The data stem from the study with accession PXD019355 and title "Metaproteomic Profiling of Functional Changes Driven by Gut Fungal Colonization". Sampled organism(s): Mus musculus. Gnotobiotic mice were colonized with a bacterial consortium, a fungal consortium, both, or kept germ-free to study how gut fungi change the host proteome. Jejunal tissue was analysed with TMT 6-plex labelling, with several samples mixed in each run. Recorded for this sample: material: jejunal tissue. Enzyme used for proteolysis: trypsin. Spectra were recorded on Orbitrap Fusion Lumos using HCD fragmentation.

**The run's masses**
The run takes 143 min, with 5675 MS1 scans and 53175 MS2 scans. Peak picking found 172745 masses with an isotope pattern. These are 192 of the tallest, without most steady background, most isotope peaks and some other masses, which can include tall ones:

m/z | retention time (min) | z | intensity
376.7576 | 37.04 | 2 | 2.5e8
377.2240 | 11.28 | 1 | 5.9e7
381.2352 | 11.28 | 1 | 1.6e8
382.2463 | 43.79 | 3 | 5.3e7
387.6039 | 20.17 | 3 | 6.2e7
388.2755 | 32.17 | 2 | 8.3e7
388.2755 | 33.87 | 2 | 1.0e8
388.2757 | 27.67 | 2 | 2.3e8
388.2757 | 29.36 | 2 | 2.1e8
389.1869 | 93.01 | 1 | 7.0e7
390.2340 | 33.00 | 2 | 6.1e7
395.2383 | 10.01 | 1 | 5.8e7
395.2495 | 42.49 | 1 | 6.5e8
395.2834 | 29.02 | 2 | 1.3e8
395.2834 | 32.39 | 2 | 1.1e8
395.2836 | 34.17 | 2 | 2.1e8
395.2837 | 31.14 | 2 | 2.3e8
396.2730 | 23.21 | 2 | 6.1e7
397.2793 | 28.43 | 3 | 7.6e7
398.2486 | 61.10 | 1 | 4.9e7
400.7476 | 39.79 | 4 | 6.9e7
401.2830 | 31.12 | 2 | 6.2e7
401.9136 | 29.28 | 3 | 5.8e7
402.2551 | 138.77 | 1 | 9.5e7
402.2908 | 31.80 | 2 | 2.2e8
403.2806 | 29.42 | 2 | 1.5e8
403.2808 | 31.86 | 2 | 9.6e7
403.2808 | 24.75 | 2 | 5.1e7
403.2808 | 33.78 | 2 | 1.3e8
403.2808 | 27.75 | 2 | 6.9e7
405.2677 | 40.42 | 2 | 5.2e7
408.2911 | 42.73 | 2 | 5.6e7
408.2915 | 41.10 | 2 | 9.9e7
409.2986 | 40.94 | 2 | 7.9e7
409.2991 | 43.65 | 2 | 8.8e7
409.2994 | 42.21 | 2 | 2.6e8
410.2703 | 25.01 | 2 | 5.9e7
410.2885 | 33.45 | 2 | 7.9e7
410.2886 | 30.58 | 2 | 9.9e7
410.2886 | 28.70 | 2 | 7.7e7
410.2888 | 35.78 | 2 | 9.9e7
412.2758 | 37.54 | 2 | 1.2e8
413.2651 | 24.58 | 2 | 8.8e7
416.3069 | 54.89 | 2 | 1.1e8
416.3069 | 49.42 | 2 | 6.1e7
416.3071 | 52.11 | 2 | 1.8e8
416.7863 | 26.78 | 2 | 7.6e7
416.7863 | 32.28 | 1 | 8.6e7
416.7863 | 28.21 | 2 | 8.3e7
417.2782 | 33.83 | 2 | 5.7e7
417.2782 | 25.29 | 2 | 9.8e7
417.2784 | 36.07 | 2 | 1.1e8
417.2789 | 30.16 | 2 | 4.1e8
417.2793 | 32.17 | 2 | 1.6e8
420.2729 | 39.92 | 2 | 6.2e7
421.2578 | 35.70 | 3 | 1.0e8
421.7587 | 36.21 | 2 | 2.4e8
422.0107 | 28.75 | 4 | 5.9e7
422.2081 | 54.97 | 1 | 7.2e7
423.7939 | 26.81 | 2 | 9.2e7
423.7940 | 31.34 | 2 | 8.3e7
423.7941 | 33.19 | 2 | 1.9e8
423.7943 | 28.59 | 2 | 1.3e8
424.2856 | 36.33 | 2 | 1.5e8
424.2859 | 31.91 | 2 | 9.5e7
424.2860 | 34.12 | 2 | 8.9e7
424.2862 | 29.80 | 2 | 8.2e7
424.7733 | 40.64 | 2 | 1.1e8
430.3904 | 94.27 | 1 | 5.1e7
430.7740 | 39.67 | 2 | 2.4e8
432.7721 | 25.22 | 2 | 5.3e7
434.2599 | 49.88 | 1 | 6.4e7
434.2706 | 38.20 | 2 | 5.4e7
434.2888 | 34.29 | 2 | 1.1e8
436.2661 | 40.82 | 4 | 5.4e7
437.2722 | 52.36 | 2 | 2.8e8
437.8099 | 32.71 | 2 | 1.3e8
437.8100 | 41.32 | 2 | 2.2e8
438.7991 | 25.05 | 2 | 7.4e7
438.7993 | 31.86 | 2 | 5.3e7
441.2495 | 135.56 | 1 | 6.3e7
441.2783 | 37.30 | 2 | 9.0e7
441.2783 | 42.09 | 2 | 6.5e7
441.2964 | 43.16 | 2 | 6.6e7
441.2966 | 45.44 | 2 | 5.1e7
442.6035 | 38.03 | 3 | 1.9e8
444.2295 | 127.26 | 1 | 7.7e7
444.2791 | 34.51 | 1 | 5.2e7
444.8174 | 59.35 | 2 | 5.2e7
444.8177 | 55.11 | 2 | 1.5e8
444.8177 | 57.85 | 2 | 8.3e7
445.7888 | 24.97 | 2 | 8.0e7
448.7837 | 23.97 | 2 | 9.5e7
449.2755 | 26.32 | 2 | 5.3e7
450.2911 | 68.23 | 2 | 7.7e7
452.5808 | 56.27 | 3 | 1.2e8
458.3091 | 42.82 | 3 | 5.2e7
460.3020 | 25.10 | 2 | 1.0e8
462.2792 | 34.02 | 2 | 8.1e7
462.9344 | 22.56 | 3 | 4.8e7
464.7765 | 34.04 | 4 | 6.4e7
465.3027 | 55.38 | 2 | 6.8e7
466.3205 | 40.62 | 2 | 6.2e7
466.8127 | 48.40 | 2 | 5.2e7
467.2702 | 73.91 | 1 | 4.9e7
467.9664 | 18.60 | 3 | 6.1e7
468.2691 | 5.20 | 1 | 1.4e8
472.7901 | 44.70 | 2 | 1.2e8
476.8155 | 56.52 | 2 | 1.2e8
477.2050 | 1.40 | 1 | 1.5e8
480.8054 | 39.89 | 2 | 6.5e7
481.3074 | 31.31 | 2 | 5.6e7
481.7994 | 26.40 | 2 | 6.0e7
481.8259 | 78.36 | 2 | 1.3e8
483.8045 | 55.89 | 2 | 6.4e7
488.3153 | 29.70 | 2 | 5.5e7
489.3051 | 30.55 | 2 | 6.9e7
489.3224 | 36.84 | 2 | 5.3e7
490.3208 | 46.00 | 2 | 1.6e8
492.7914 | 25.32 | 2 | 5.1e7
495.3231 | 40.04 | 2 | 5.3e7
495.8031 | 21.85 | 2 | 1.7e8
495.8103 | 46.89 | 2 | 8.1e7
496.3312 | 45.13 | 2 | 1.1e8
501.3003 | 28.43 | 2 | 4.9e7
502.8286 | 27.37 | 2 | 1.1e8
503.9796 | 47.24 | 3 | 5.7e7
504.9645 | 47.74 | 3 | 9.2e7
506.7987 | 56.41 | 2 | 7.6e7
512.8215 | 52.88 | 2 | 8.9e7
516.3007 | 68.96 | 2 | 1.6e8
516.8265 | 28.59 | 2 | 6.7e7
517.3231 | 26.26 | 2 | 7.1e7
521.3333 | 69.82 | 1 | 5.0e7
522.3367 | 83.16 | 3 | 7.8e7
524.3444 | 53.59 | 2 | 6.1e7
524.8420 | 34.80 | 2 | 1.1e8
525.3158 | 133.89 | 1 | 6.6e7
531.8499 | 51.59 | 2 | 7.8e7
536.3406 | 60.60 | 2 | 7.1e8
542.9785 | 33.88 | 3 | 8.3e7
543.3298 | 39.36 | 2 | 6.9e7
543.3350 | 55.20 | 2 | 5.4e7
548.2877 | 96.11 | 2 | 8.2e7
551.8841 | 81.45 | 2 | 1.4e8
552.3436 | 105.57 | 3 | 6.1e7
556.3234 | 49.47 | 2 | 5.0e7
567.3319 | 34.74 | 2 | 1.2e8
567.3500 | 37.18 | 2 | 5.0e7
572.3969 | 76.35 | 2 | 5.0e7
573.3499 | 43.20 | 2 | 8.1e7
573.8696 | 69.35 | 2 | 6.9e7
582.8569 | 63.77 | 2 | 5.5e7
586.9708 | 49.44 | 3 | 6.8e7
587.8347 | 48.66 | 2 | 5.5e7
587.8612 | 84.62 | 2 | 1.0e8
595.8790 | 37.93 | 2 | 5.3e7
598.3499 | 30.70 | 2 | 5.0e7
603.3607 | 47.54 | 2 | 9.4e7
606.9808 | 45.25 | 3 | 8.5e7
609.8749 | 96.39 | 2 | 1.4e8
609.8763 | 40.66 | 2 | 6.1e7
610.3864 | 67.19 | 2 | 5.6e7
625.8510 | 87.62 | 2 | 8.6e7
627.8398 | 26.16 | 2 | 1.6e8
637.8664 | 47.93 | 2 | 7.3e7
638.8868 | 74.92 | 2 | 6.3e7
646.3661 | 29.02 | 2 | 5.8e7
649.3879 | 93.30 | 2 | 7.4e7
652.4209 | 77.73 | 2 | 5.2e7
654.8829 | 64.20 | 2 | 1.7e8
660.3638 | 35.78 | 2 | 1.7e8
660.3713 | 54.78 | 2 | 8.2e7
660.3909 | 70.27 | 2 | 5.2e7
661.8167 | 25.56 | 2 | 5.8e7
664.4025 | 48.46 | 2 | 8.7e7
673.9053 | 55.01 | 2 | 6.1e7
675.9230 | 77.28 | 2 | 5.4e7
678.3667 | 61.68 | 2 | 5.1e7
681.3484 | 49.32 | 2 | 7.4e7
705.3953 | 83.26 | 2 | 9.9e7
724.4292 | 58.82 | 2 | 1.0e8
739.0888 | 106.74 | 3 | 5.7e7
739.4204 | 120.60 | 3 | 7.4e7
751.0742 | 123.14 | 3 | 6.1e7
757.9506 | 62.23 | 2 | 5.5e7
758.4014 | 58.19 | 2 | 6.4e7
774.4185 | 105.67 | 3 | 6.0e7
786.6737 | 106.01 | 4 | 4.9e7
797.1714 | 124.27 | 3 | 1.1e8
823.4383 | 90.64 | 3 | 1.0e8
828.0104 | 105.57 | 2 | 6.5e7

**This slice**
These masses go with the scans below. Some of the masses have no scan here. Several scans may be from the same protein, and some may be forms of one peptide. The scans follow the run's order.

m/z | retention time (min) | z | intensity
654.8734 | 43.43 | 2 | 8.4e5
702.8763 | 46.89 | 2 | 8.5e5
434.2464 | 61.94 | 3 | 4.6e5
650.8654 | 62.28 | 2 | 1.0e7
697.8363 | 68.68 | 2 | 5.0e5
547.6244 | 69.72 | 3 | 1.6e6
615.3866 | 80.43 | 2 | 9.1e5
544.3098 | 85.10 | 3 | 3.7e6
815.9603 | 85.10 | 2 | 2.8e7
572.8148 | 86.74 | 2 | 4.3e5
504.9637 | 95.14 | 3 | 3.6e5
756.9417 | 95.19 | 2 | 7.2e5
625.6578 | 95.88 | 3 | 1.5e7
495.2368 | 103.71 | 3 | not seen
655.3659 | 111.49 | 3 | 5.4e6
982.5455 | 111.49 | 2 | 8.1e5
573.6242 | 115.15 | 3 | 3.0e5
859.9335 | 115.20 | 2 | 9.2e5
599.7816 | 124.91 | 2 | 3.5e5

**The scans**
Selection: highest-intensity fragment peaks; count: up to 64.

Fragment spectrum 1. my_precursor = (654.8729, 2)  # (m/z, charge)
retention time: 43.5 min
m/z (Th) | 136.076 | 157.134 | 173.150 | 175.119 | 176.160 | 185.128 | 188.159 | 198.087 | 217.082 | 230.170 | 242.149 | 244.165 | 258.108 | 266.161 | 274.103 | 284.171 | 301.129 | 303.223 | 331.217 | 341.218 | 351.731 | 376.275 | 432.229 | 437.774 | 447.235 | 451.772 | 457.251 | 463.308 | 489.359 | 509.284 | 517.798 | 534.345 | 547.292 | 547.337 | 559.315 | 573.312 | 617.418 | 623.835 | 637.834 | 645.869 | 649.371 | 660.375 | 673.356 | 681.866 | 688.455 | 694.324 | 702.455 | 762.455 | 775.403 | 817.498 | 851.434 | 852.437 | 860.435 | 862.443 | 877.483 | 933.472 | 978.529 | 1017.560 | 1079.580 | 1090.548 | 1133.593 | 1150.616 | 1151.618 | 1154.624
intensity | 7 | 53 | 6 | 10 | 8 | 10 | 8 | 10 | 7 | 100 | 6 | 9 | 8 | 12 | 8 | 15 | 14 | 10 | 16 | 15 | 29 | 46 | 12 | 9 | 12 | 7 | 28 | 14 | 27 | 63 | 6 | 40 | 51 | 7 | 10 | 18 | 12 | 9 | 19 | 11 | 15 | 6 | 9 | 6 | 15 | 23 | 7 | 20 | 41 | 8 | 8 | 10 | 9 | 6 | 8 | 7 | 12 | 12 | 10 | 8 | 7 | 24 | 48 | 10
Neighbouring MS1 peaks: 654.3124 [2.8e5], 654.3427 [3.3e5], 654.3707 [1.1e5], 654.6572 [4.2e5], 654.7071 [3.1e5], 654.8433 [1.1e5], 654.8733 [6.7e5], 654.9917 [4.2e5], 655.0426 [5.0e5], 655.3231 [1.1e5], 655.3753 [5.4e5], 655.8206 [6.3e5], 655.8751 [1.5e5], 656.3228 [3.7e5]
Candidate peptides:
- (tmt)-TTDLDASK(tmt) [confident, 99%]
From: Creatine kinase U-type, mitochondrial (Ckmt1, P30275)
Ion assignments: 230.17 intact tag, 547.29 b3, 376.28 y1, 775.40 b5, 534.35 y3, 762.46 y5, 331.22 b1, 649.37 y4, 463.31 y2, 978.53 y7, 645.87 precursor-H2O(2+), 303.22 a1, 274.10 DAS internal, 877.48 y6, 933.47 b7, 660.38 b4

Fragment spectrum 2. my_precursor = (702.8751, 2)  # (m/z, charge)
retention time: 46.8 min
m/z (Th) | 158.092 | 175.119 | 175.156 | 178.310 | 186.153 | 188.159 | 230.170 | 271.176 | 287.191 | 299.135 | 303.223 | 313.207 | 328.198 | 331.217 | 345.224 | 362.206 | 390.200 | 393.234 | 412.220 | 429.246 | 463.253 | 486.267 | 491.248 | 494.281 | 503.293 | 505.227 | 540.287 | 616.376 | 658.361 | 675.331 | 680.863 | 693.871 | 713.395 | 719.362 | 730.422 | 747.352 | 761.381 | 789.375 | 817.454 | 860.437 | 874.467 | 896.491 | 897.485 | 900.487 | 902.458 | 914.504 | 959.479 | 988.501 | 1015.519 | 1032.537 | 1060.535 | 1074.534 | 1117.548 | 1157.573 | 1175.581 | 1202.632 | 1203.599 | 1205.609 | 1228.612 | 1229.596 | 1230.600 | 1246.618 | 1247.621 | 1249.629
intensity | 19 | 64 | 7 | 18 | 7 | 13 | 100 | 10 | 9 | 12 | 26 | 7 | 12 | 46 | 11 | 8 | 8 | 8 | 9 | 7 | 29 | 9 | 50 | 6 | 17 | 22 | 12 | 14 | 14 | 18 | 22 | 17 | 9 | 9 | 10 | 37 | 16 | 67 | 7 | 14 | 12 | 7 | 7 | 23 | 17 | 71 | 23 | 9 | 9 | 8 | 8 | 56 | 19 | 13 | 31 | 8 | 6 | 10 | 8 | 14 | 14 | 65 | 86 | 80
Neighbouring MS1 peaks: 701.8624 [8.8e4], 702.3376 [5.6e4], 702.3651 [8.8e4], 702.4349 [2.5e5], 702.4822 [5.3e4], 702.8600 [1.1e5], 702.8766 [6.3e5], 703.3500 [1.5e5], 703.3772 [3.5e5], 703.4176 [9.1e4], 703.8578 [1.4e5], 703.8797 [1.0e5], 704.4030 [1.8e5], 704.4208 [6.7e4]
Candidate peptides:
- (tmt)-TC(cam)PSNLGTGLR [confident, 99%]
From: Creatine kinase U-type, mitochondrial (Ckmt1, P30275) (or a close relative)
Ion assignments: 230.17 intact tag, 914.50 y9, 789.38 b5, 175.12 y1, 1074.53 y10, 491.25 b2, 331.22 b1, 463.25 a2, 303.22 a1, 959.48 b7, 1117.55 b9, 158.09 y1-NH3, 675.33 b4, 503.29 y5, 902.46 b6, 693.87 precursor-H2O(2+), 761.38 a5, 616.38 y6, 874.47 a6, 299.14 PSN internal, 328.20 y3-NH3, 345.22 y3, 730.42 y7, 271.18 y2-NH3, 412.22 PSNL internal, 713.40 y7-NH3, 486.27 y5-NH3, 1060.54 b8, 1032.54 a8, 817.45 y8, 897.49 y9-NH3, 429.25 y4-NH3, 896.49 y9-H2O

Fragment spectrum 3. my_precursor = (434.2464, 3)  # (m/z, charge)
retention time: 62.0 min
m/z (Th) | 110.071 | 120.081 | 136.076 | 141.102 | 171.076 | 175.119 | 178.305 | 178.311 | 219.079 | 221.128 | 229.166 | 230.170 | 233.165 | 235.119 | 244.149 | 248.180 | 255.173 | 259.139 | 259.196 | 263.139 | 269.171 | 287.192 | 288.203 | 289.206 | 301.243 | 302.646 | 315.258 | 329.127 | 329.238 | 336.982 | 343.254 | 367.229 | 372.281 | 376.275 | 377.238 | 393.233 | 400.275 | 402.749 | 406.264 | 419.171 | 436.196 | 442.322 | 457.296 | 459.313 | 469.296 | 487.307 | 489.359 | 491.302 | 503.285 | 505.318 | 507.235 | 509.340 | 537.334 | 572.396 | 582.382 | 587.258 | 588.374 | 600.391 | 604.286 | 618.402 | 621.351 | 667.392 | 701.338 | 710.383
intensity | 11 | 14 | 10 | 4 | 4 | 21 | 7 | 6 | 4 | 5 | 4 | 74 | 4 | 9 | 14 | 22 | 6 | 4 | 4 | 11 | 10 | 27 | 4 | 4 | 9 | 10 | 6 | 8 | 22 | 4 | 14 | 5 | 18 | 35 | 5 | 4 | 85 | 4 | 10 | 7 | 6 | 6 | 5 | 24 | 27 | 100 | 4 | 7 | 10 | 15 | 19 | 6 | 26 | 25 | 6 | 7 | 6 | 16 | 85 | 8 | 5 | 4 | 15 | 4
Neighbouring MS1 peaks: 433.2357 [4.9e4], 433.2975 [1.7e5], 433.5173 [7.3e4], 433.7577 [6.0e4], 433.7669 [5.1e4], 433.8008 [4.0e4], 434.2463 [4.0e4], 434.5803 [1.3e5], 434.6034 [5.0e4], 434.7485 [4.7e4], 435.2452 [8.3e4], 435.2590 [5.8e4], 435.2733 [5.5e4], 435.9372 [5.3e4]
Candidate peptides:
- (tmt)-GLSLPPAC(cam)TR [confident, 99%]
From: Creatine kinase U-type, mitochondrial (Ckmt1, P30275)
Ion assignments: 487.31 b3, 400.28 b2, 604.29 y5, 230.17 intact tag, 287.19 b1, 469.30 b3-H2O, 572.40 a4, 459.31 a3, 175.12 y1, 507.24 y4, 372.28 a2, 600.39 b4, 701.34 y6, 302.65 y5(2+), 329.13 PAC(cam) internal, 587.26 y5-NH3, 419.17 y3-NH3, 582.38 b4-H2O, 436.20 y3, 259.14 y2-NH3, 259.20 a1

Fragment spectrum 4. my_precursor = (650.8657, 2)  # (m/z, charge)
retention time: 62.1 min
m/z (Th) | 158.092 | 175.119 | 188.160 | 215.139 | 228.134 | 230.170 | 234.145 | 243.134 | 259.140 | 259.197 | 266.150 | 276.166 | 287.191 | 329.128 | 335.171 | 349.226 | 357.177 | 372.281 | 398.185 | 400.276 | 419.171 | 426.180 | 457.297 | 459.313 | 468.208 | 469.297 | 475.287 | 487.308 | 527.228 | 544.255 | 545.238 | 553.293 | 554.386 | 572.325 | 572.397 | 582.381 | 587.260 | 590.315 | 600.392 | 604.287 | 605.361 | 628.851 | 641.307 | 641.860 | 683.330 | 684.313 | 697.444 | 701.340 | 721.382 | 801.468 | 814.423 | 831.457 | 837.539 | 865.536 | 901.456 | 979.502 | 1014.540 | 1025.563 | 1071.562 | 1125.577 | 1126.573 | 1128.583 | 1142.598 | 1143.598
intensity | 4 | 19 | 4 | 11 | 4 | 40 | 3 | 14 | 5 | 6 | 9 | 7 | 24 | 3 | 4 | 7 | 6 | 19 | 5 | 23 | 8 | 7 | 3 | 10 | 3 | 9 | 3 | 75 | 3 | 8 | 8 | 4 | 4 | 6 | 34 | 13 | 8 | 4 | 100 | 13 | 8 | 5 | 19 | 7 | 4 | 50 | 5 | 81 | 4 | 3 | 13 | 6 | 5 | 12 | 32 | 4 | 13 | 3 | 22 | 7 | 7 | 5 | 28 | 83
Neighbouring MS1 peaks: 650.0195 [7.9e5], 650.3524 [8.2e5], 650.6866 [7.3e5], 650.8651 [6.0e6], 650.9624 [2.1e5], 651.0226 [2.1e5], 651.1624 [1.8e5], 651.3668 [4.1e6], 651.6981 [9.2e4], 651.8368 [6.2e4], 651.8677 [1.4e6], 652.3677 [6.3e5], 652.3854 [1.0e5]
The same neutral mass as scan 3, in a different charge state and at about the same time. The peaks in common include that scan's b1, b2, b3, b4, y1, y5 and y6.
Candidate peptides:
- (tmt)-GLSLPPAC(cam)TR [confident, 99%]
From: Creatine kinase U-type, mitochondrial (Ckmt1, P30275)
Ion assignments: 600.39 b4, 701.34 y6, 487.31 b3, 684.31 y6-NH3, 230.17 intact tag, 572.40 a4, 901.46 y8, 287.19 b1, 400.28 b2, 175.12 y1, 372.28 a2, 604.29 y5, 814.42 y7, 582.38 b4-H2O, 1014.54 y9, 865.54 b7, 459.31 a3, 469.30 b3-H2O, 266.15 PPA internal, 587.26 y5-NH3, 419.17 y3-NH3, 276.17 y2, 426.18 PPAC(cam) internal, 641.86 precursor-H2O(2+), 259.20 a1, 697.44 b5, 259.14 y2-NH3, 837.54 a7, 683.33 y6-H2O, 158.09 y1-NH3, 1025.56 b8, 329.13 PAC(cam) internal, 527.23 PPAC(cam)T internal

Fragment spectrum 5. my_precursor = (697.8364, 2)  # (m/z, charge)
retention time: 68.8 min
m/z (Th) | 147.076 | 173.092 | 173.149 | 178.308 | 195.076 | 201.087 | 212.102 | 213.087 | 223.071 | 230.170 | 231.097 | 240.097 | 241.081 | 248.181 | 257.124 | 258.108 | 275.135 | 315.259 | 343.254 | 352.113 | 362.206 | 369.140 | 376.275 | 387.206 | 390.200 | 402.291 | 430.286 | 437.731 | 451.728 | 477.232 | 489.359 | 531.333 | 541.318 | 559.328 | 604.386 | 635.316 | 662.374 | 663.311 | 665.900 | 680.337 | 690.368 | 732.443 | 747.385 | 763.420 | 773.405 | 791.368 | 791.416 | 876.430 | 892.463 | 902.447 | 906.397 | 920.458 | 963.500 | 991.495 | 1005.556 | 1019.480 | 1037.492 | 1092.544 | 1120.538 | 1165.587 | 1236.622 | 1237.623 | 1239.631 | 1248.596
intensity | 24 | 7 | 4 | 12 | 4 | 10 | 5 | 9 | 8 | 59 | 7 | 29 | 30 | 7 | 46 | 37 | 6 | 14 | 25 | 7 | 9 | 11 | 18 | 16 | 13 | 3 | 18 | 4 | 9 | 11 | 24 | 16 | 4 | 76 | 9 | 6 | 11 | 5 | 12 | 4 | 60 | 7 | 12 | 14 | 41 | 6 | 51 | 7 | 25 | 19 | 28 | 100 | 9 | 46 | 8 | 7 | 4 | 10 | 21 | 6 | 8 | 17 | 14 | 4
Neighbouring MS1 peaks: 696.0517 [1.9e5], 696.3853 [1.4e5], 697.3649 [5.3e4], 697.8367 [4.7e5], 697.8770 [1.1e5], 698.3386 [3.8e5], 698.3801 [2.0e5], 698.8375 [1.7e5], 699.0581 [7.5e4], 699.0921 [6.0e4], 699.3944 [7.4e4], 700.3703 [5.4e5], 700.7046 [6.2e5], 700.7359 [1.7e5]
Candidate peptides:
- (tmt)-LSEMTEAEQQ [confident, 99%]
From: Creatine kinase U-type, mitochondrial (Ckmt1, P30275)
Ion assignments: 920.46 b6, 559.33 b3, 690.37 b4, 230.17 intact tag, 791.42 b5, 991.50 b7, 257.12 y2-H2O, 773.41 b5-H2O, 258.11 y2-NH3, 892.46 a6, 343.25 b1, 147.08 y1, 1120.54 b8, 902.45 b6-H2O, 430.29 b2, 531.33 a3, 763.42 a5, 315.26 a1, 662.37 a4, 201.09 EA internal, 1092.54 a8, 963.50 a7, 213.09 TE-H2O internal, 231.10 TE internal, 173.09 EA-CO internal, 275.14 y2, 541.32 b3-H2O, 1248.60 b9, 402.29 a2

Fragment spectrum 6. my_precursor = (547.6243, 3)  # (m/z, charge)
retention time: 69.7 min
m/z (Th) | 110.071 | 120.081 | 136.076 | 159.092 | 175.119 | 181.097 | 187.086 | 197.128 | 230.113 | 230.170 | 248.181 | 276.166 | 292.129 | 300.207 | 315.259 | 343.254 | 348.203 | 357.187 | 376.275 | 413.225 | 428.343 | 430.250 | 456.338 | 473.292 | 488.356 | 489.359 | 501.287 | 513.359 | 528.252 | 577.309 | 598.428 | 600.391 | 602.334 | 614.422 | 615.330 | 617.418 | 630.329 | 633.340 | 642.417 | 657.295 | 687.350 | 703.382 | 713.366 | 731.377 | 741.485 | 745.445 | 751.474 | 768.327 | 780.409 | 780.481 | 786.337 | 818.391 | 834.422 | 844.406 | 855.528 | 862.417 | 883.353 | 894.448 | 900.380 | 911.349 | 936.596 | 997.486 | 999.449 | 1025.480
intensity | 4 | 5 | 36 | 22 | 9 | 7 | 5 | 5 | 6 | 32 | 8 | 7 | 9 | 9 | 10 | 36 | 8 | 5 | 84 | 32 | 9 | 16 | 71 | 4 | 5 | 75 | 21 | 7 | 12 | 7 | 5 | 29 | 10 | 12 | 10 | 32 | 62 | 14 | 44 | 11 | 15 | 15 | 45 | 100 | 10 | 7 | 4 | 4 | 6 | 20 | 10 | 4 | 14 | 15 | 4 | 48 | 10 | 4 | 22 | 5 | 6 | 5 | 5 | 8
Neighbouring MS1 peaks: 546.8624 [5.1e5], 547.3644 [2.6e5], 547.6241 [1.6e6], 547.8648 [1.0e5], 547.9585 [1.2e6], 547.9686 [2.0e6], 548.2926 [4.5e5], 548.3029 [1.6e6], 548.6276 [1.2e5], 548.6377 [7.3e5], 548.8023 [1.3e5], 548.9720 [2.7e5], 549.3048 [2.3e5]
Candidate peptides:
- (tmt)-LIWVNEEDHTR [confident, 99%]
From: Creatine kinase U-type, mitochondrial (Ckmt1, P30275)
Ion assignments: 456.34 b2, 642.42 b3, 343.25 b1, 230.17 intact tag, 413.23 y3, 900.38 y7, 159.09 W immonium, 614.42 a3, 528.25 y4, 657.30 y5, 786.34 y6, 883.35 y7-NH3, 741.49 b4, 315.26 a1, 175.12 y1, 428.34 a2, 276.17 y2, 999.45 y8, 768.33 y6-H2O, 855.53 b5, 110.07 H immonium

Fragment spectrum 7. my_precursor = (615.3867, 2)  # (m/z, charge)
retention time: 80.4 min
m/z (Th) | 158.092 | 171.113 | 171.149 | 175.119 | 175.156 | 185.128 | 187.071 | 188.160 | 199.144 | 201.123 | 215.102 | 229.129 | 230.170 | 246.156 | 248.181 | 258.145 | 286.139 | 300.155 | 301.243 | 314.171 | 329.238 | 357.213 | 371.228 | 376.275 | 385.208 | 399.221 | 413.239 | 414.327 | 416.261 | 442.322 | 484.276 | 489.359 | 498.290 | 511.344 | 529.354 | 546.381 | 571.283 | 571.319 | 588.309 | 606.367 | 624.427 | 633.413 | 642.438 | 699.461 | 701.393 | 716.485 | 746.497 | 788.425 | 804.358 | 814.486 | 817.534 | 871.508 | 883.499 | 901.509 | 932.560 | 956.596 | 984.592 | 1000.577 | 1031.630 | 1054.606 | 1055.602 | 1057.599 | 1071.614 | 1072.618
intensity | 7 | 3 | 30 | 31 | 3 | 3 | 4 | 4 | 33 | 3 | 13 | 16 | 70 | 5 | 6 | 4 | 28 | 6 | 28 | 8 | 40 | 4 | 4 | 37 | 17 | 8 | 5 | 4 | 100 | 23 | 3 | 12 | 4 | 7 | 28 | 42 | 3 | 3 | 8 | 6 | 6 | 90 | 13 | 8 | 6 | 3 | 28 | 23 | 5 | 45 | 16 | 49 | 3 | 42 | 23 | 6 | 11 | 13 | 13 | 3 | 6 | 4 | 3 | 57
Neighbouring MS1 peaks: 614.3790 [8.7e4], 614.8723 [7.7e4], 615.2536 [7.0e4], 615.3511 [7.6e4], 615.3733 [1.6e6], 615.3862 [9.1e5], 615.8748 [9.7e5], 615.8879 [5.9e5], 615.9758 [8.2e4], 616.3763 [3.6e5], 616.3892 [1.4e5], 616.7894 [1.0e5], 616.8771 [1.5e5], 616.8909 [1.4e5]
Candidate peptides:
- VVVDALSGLK(tmt) [confident, 99%]
From: Creatine kinase U-type, mitochondrial (Ckmt1, P30275)
Ion assignments: 633.41 y4, 230.17 intact tag, 546.38 y3, 376.28 y1, 199.14 b2, 171.15 a2, 746.50 y5, 286.14 VDA internal, 529.35 y3-NH3, 932.56 y7, 385.21 VVDA internal, 817.53 y6, 1031.63 y8, 489.36 y2, 314.17 VVD internal, 399.22 VDAL internal, 300.16 DAL internal, 413.24 b4, 371.23 LSGL internal, 258.15 LSG internal, 484.28 b5

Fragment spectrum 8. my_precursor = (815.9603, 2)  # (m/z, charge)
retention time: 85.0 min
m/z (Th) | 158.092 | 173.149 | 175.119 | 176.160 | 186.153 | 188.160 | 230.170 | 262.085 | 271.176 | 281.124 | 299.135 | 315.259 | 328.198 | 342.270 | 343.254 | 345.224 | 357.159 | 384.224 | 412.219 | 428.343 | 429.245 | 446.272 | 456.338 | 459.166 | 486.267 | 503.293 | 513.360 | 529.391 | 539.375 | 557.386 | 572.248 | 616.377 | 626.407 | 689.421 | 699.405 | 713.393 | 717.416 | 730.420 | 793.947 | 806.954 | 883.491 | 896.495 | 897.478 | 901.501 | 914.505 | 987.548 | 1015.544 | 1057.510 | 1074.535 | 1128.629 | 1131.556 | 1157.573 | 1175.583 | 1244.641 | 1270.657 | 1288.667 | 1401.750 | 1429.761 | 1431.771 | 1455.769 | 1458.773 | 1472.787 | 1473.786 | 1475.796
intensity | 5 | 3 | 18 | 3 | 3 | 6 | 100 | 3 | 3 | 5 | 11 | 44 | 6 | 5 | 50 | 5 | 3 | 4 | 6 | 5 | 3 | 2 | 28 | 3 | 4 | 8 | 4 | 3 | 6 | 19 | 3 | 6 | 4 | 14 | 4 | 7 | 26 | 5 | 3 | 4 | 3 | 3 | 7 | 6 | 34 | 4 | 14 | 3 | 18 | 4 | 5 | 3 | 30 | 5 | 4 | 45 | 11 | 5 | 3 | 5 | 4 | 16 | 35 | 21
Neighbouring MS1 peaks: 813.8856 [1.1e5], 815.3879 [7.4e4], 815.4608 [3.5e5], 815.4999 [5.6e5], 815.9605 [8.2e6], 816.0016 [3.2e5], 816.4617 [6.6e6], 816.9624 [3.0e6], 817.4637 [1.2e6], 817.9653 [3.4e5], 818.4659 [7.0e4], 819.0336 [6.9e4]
Relative to scan 2, the neutral mass is about 226.17 Da heavier. Shared peaks include scan 2's y1, y3, y5, y6, y7, y9 and y10. Moved by the same mass: scan 2's b1 to 557.39 (b3 here), b2 to 717.42 (b4 here), b4 to 901.50 (b6 here), b5 to 1015.54 (b7 here), b6 to 1128.63 (b8 here).
Candidate peptides:
- (tmt)-ILTC(cam)PSNLGTGLR [confident, 99%]
From: Creatine kinase U-type, mitochondrial (Ckmt1, P30275) (or a close relative)
Ion assignments: 230.17 intact tag, 343.25 b1, 1288.67 y12, 315.26 a1, 914.51 y9, 1175.58 y11, 456.34 b2, 717.42 b4, 557.39 b3, 175.12 y1, 1074.54 y10, 689.42 a4, 1015.54 b7, 299.14 PSN internal, 503.29 y5, 713.39 y7-NH3, 897.48 y9-NH3, 901.50 b6, 616.38 y6, 539.38 b3-H2O, 412.22 PSNL internal, 328.20 y3-NH3, 158.09 y1-NH3, 345.22 y3, 428.34 a2, 281.12 PSN-H2O internal, 730.42 y7, 486.27 y5-NH3, 699.41 b4-H2O, 987.55 a7, 806.95 precursor-H2O(2+), 1270.66 y12-H2O, 1128.63 b8, 459.17 C(cam)PSN internal, 429.25 y4-NH3, 883.49 b6-H2O, 529.39 a3, 1057.51 y10-NH3, 896.50 y9-H2O, 1157.57 y11-H2O, 262.09 TC(cam) internal, 271.18 y2-NH3, 446.27 y4

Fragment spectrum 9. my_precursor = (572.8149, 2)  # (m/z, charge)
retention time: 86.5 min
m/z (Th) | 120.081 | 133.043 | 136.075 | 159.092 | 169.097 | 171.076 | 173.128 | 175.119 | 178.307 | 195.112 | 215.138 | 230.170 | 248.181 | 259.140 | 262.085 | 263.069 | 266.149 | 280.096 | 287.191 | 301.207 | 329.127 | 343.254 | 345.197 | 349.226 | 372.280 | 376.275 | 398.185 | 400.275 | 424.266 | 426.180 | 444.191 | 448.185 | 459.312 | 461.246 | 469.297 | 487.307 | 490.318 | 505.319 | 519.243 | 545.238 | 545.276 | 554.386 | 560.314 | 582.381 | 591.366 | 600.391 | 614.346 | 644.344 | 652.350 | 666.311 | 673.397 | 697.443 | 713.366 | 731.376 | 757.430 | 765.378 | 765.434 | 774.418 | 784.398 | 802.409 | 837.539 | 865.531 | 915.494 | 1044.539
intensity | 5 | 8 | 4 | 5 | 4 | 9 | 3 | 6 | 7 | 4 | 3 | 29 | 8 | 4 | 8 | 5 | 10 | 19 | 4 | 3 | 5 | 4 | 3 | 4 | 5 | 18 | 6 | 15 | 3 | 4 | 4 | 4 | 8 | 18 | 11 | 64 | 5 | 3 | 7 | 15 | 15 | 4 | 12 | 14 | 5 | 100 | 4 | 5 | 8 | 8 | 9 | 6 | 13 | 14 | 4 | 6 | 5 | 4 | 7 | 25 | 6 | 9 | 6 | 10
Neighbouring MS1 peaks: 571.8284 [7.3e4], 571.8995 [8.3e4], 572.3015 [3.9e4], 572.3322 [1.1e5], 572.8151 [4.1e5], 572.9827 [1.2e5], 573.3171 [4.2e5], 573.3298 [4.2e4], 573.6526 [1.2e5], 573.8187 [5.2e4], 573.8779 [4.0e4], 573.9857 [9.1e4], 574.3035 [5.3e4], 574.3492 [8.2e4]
Compared with scan 4, this peptide measures about 156.10 Da lighter. Recurring here: scan 4's b1, b2, b3, b4, b5 and b7. Moved by the same mass: scan 4's y5 to 448.19 (y4 here), y6 to 545.24 (y5 here).
Candidate peptides:
- (tmt)-GLSLPPAC(cam)T [confident, 99%]
From: Creatine kinase U-type, mitochondrial (Ckmt1, P30275)
Ion assignments: 600.39 b4, 487.31 b3, 230.17 intact tag, 280.10 y2, 545.24 y5, 400.28 b2, 582.38 b4-H2O, 469.30 b3-H2O, 266.15 PPA internal, 865.53 b7, 262.09 y2-H2O, 133.04 C(cam) immonium, 459.31 a3, 837.54 a7, 697.44 b5, 372.28 a2, 329.13 PAC(cam) internal, 426.18 PPAC(cam) internal, 448.19 y4, 195.11 PP internal, 287.19 b1, 169.10 PA internal

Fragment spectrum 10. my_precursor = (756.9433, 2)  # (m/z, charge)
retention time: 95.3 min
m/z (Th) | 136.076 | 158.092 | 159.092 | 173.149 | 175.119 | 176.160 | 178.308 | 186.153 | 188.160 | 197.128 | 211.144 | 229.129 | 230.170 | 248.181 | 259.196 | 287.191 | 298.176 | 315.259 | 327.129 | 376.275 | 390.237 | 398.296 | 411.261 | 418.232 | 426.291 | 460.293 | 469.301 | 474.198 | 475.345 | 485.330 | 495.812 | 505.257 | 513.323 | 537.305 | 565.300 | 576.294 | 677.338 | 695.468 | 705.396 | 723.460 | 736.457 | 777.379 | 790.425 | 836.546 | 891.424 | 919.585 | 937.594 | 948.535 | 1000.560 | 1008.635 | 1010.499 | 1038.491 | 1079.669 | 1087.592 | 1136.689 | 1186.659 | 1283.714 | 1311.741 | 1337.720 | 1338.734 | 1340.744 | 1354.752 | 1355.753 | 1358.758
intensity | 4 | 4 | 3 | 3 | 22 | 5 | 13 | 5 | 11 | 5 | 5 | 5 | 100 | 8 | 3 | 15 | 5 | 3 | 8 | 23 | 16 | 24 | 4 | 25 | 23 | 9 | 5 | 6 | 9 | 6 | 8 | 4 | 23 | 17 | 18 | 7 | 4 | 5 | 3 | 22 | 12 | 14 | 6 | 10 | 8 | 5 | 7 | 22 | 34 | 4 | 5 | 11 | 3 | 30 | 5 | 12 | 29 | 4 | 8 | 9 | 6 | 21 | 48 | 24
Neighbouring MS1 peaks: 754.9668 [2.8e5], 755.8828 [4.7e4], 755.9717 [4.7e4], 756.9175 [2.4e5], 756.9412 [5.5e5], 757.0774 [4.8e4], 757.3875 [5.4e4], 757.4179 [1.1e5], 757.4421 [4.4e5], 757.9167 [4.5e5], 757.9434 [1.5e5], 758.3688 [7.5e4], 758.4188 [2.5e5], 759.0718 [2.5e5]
Candidate peptides:
- (tmt)-PVSPLLTAAGMAR [confident, 99%]
From: Creatine kinase U-type, mitochondrial (Ckmt1, P30275)
Ion assignments: 230.17 intact tag, 1000.56 y10, 1087.59 y11, 398.30 a2, 513.32 b3, 426.29 b2, 723.46 b5, 175.12 y1, 1186.66 y12, 836.55 b6, 937.59 b7, 576.29 y6, 485.33 a3, 790.43 y8, 1136.69 b10, 695.47 a5, 919.59 b7-H2O, 229.13 y2-NH3, 298.18 SPL internal, 1008.64 b8, 158.09 y1-NH3, 677.34 y7, 505.26 y5, 411.26 SPLL internal, 1079.67 b9

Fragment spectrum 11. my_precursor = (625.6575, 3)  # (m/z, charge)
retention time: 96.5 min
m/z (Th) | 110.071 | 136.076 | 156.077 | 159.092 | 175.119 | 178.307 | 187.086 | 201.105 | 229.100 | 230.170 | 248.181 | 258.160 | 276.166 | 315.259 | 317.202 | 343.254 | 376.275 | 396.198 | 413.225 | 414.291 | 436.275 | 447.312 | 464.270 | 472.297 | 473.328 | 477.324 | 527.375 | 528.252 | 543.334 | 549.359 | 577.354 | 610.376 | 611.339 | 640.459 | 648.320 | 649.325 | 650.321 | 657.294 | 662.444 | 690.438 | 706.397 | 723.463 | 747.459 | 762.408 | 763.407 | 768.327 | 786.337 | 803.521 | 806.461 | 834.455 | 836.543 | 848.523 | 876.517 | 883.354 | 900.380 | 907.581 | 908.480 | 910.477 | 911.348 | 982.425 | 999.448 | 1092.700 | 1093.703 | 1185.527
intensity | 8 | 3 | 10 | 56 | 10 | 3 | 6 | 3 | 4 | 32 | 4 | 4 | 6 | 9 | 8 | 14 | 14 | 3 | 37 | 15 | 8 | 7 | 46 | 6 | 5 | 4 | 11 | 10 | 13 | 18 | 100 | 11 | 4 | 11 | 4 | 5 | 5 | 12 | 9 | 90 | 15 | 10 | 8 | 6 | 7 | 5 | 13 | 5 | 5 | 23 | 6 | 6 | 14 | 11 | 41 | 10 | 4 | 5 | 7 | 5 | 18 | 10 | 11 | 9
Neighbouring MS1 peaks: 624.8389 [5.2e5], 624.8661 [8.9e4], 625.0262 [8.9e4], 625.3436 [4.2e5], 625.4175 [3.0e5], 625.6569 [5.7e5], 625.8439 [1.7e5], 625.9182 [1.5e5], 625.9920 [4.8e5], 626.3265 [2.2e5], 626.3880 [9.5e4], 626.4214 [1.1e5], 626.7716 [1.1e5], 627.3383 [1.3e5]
Compared with scan 6, the neutral mass is about 234.10 Da heavier. Recurring here: scan 6's y1, y2, y3, y4, y5, y6, y7 and y8. Moved by the same mass: that scan's b1 to 577.35 (b3 here), b2 to 690.44 (b4 here), b3 to 876.52 (b5 here).
Candidate peptides:
- (tmt)-SFLIWVNEEDHTR [confident, 99%]
From: Creatine kinase U-type, mitochondrial (Ckmt1, P30275)
Ion assignments: 577.35 b3, 690.44 b4, 159.09 W immonium, 464.27 b2, 900.38 y7, 413.23 y3, 230.17 intact tag, 999.45 y8, 549.36 a3, 876.52 b5, 786.34 y6, 657.29 y5, 883.35 y7-NH3, 528.25 y4, 175.12 y1, 1185.53 y9, 662.44 a4, 110.07 H immonium, 317.20 b1, 436.28 a2, 848.52 a5, 276.17 y2, 768.33 y6-H2O, 982.43 y8-NH3, 396.20 y3-NH3

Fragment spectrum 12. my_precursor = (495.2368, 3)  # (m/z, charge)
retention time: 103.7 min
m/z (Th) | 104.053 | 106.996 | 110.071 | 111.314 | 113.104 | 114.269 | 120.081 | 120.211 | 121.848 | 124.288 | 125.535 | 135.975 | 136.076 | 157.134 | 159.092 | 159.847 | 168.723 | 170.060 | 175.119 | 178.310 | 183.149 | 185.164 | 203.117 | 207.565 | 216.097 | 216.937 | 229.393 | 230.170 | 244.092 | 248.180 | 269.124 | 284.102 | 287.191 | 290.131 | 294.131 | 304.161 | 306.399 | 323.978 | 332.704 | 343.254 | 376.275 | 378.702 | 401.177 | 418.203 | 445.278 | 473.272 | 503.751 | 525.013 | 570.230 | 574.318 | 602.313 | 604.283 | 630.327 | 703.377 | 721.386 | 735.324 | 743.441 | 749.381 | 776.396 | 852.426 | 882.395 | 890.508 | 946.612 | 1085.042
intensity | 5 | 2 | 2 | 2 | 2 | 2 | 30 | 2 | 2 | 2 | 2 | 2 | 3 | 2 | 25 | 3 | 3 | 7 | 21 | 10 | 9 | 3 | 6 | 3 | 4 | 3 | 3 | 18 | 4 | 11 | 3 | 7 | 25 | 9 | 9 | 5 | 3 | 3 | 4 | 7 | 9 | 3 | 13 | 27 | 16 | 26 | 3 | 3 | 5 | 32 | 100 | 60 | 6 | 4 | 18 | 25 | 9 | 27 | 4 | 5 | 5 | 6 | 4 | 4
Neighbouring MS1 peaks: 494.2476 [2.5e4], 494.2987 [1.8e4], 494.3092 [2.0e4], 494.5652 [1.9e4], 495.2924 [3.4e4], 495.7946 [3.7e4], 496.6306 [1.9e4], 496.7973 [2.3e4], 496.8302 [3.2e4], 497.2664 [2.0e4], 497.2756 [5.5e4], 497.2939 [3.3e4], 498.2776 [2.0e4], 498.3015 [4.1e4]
Candidate peptides:
- (tmt)-GWEFMWNER [confident, 99%]
From: Creatine kinase U-type, mitochondrial (Ckmt1, P30275) (or a close relative)
Ion assignments: 602.31 b3, 604.28 y4, 574.32 a3, 120.08 F immonium, 749.38 b4, 418.20 y3, 473.27 b2, 159.09 W immonium, 735.32 y5, 287.19 b1, 175.12 y1, 721.39 a4, 230.17 intact tag, 445.28 a2, 401.18 y3-NH3, 294.13 y4-NH3(2+), 104.05 M immonium, 304.16 y2, 882.40 y6, 244.09 NE internal, 216.10 NE-CO internal

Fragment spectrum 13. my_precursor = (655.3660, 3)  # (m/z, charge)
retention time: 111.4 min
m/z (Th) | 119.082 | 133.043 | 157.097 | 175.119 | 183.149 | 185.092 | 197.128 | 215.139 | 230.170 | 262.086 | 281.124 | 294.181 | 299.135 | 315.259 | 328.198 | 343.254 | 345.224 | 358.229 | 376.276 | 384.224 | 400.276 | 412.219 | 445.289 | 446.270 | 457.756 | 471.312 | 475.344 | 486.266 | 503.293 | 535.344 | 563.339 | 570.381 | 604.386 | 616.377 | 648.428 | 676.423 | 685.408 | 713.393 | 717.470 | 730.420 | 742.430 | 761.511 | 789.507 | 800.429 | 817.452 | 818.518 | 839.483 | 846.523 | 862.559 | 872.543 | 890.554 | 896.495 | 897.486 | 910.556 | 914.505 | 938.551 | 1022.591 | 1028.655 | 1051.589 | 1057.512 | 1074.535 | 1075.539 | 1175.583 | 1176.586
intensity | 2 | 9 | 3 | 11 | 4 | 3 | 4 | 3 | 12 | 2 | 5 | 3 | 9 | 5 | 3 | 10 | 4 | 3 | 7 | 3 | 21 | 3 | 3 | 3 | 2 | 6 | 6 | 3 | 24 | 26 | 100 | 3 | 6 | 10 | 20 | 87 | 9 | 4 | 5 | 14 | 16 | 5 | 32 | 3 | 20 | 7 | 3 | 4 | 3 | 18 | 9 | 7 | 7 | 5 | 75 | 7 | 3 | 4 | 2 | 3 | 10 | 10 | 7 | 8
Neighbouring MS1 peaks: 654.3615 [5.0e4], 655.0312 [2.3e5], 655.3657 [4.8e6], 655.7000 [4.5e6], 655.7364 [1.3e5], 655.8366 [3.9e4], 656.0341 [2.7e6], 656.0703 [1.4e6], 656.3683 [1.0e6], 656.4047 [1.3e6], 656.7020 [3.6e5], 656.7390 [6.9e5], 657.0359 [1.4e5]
Against scan 8, the neutral mass is about 333.17 Da heavier. Recurring here: that scan's y3, y4, y5, y6, y7, y9, y10 and y11. Shifted by that mass: scan 8's b2 to 789.51 (b5 here), b3 to 890.55 (b6 here).
Candidate peptides:
- (tmt)-LGYILTC(cam)PSNLGTGLR [confident, 99%]
From: Creatine kinase U-type, mitochondrial (Ckmt1, P30275) (or a close relative)
Ion assignments: 563.34 b3, 676.42 b4, 914.51 y9, 789.51 b5, 535.34 a3, 503.29 y5, 400.28 b2, 648.43 a4, 817.45 y8, 872.54 b6-H2O, 730.42 y7, 230.17 intact tag, 175.12 y1, 1075.54 y10+i, 1074.54 y10, 616.38 y6, 343.25 b1, 890.55 b6, 299.14 PSN internal, 133.04 C(cam) immonium, 1176.59 y11+i, 897.49 y9-NH3, 896.50 y9-H2O, 1175.58 y11, 315.26 a1, 281.12 PSN-H2O internal, 761.51 a5, 197.13 LT-H2O internal, 713.39 y7-NH3, 345.22 y3, 215.14 LT internal, 446.27 y4, 185.09 PS internal, 157.10 PS-CO internal, 412.22 PSNL internal, 800.43 y8-NH3, 328.20 y3-NH3, 862.56 a6, 486.27 y5-NH3, 1057.51 y10-NH3, 262.09 TC(cam) internal, 457.76 y9(2+)

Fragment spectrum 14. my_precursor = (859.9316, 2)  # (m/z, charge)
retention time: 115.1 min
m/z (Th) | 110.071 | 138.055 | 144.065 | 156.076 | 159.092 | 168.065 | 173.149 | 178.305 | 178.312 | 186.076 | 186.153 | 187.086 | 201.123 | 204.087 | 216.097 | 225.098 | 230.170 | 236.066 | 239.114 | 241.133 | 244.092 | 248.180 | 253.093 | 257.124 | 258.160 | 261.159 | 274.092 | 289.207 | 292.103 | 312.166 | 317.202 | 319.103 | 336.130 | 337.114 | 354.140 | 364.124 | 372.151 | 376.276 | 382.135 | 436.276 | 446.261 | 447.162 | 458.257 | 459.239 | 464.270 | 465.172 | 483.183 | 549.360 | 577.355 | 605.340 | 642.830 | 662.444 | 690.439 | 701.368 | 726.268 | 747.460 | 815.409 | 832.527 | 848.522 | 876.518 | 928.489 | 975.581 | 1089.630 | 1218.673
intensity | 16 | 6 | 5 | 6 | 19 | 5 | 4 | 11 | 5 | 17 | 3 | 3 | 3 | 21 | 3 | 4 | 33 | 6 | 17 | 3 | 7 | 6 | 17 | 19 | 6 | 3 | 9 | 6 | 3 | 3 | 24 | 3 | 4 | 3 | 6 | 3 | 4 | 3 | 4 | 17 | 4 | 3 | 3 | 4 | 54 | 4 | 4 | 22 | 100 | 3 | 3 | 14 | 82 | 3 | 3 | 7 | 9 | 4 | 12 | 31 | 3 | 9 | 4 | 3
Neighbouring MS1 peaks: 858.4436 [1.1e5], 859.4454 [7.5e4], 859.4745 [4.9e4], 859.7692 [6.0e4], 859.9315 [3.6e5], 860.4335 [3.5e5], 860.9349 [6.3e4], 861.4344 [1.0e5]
Against scan 11, the neutral mass is about 156.10 Da lighter. Recurring here: scan 11's b1, b2, b3, b4 and b5. Shifted by that mass: scan 11's y3 to 257.12 (y2 here), y4 to 372.15 (y3 here).
Candidate peptides:
- (tmt)-SFLIWVNEEDHT [confident, 99%]
From: Creatine kinase U-type, mitochondrial (Ckmt1, P30275)
Ion assignments: 577.36 b3, 690.44 b4, 464.27 b2, 230.17 intact tag, 876.52 b5, 317.20 b1, 549.36 a3, 257.12 y2, 159.09 W immonium, 253.09 DH internal, 239.11 y2-H2O, 436.28 a2, 110.07 H immonium, 662.44 a4, 848.52 a5, 975.58 b6, 244.09 NE internal, 289.21 a1, 354.14 y3-H2O, 483.18 y4-H2O, 382.14 EDH internal, 372.15 y3, 225.10 DH-CO internal, 1089.63 b7, 446.26 b2-H2O, 261.16 FL internal, 1218.67 b8, 726.27 y6-H2O, 364.12 EDH-H2O internal, 216.10 NE-CO internal

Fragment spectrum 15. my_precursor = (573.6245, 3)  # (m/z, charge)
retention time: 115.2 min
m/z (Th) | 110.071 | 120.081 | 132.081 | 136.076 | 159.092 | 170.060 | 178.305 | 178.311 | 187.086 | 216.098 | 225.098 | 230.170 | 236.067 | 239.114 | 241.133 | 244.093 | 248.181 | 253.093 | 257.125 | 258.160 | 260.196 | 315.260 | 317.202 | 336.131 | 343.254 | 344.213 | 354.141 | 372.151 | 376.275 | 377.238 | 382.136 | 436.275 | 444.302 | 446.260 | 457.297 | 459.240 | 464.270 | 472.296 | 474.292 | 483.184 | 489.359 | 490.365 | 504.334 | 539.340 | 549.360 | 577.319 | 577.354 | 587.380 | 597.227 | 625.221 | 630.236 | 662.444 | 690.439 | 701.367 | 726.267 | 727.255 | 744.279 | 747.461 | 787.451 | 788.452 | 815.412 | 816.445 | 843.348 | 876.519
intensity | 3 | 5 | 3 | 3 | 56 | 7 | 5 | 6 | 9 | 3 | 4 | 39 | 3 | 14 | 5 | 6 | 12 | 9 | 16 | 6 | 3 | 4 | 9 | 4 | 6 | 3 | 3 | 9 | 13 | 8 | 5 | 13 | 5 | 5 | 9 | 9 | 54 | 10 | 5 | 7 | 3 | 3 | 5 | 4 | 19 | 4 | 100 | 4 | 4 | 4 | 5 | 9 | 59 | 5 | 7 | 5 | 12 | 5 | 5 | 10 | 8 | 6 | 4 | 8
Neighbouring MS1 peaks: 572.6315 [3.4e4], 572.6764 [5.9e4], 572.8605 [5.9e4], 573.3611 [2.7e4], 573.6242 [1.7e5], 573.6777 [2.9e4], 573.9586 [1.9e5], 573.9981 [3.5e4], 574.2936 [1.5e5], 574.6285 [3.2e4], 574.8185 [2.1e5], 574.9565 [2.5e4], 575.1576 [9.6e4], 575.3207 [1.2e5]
The same neutral mass as scan 14, in a different charge state and at about the same time. Shared peaks include scan 14's b1, b2, b3, b4, b5, y2 and y3.
Candidate peptides:
- (tmt)-SFLIWVNEEDHT [confident, 99%]
From: Creatine kinase U-type, mitochondrial (Ckmt1, P30275)
Ion assignments: 577.35 b3, 690.44 b4, 159.09 W immonium, 464.27 b2, 230.17 intact tag, 549.36 a3, 257.13 y2, 239.11 y2-H2O, 436.28 a2, 744.28 y6, 317.20 b1, 372.15 y3, 253.09 DH internal, 662.44 a4, 876.52 b5, 726.27 y6-H2O, 483.18 y4-H2O, 244.09 NE internal, 727.26 y6-NH3, 120.08 F immonium, 382.14 EDH internal, 630.24 y5, 446.26 b2-H2O, 843.35 y7, 225.10 DH-CO internal, 216.10 NE-CO internal, 354.14 y3-H2O, 110.07 H immonium

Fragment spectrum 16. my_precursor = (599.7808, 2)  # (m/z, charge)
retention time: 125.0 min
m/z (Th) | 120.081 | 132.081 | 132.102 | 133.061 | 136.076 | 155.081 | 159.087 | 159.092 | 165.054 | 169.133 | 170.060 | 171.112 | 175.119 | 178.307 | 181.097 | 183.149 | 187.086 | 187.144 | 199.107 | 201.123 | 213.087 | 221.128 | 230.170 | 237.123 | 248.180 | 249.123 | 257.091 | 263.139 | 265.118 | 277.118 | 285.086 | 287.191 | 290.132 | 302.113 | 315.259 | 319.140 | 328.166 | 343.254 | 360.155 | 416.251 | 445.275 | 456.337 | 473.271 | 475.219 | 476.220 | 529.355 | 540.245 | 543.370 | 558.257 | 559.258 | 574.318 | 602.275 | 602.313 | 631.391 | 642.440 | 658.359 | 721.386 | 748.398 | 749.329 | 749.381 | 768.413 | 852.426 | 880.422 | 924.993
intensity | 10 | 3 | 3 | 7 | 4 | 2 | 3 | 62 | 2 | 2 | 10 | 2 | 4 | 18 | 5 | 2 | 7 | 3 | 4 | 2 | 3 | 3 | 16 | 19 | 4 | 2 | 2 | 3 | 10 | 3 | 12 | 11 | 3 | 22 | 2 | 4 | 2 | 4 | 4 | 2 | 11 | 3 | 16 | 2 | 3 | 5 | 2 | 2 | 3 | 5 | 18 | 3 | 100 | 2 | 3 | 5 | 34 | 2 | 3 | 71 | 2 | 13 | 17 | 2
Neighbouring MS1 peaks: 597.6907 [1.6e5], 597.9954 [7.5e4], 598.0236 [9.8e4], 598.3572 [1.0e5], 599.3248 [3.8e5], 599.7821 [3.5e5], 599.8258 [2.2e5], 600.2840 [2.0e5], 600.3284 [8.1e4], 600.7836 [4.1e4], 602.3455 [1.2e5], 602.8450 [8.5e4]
Against scan 12, this peptide measures about 285.14 Da lighter. The peaks in common include scan 12's b1, b2, b3 and b4. Shifted by that mass: that scan's y3 to 133.06 (y1 here), y4 to 319.14 (y2 here).
Candidate peptides:
- (tmt)-GWEFMWN [confident, 98%]
From: Creatine kinase U-type, mitochondrial (Ckmt1, P30275) (or a close relative)
Ion assignments: 602.31 b3, 749.38 b4, 159.09 W immonium, 721.39 a4, 302.11 y2-NH3, 574.32 a3, 880.42 b5, 230.17 intact tag, 473.27 b2, 852.43 a5, 287.19 b1, 445.28 a2, 120.08 F immonium, 133.06 y1, 319.14 y2, 277.12 EF internal, 249.12 EF-CO internal

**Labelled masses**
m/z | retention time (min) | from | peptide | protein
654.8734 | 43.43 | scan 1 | (tmt)-TTDLDASK(tmt) | Ckmt1
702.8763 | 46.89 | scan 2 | (tmt)-TC(cam)PSNLGTGLR | Ckmt1 (or a close relative)
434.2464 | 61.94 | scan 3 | (tmt)-GLSLPPAC(cam)TR | Ckmt1
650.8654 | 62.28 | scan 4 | (tmt)-GLSLPPAC(cam)TR | Ckmt1
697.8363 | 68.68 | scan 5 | (tmt)-LSEMTEAEQQ | Ckmt1
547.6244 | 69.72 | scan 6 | (tmt)-LIWVNEEDHTR | Ckmt1
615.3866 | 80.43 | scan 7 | VVVDALSGLK(tmt) | Ckmt1
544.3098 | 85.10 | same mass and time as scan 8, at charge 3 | (tmt)-ILTC(cam)PSNLGTGLR | Ckmt1 (or a close relative)
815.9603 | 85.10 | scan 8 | (tmt)-ILTC(cam)PSNLGTGLR | Ckmt1 (or a close relative)
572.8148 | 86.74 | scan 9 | (tmt)-GLSLPPAC(cam)T | Ckmt1
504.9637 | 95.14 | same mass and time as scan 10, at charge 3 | (tmt)-PVSPLLTAAGMAR | Ckmt1
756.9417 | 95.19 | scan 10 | (tmt)-PVSPLLTAAGMAR | Ckmt1
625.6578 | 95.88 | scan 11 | (tmt)-SFLIWVNEEDHTR | Ckmt1
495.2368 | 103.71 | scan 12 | (tmt)-GWEFMWNER | Ckmt1 (or a close relative)
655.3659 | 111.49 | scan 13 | (tmt)-LGYILTC(cam)PSNLGTGLR | Ckmt1 (or a close relative)
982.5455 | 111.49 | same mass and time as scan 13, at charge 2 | (tmt)-LGYILTC(cam)PSNLGTGLR | Ckmt1 (or a close relative)
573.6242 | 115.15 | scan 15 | (tmt)-SFLIWVNEEDHT | Ckmt1
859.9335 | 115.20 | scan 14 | (tmt)-SFLIWVNEEDHT | Ckmt1
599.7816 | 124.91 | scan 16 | (tmt)-GWEFMWN | Ckmt1 (or a close relative)

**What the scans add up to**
- Scans 1, 2, 3, 4, 5, 6, 7, 8, 9, 10, 11, 12, 13, 14, 15 and 16: 14 peptides of Creatine kinase U-type, mitochondrial (Ckmt1, P30275). These scans cover residues 142-149, 173-182, 191-200, 210-219, 231-243, 258-270 and 302-326 of its 418 residues. 5 of the peptides could also come from a close relative.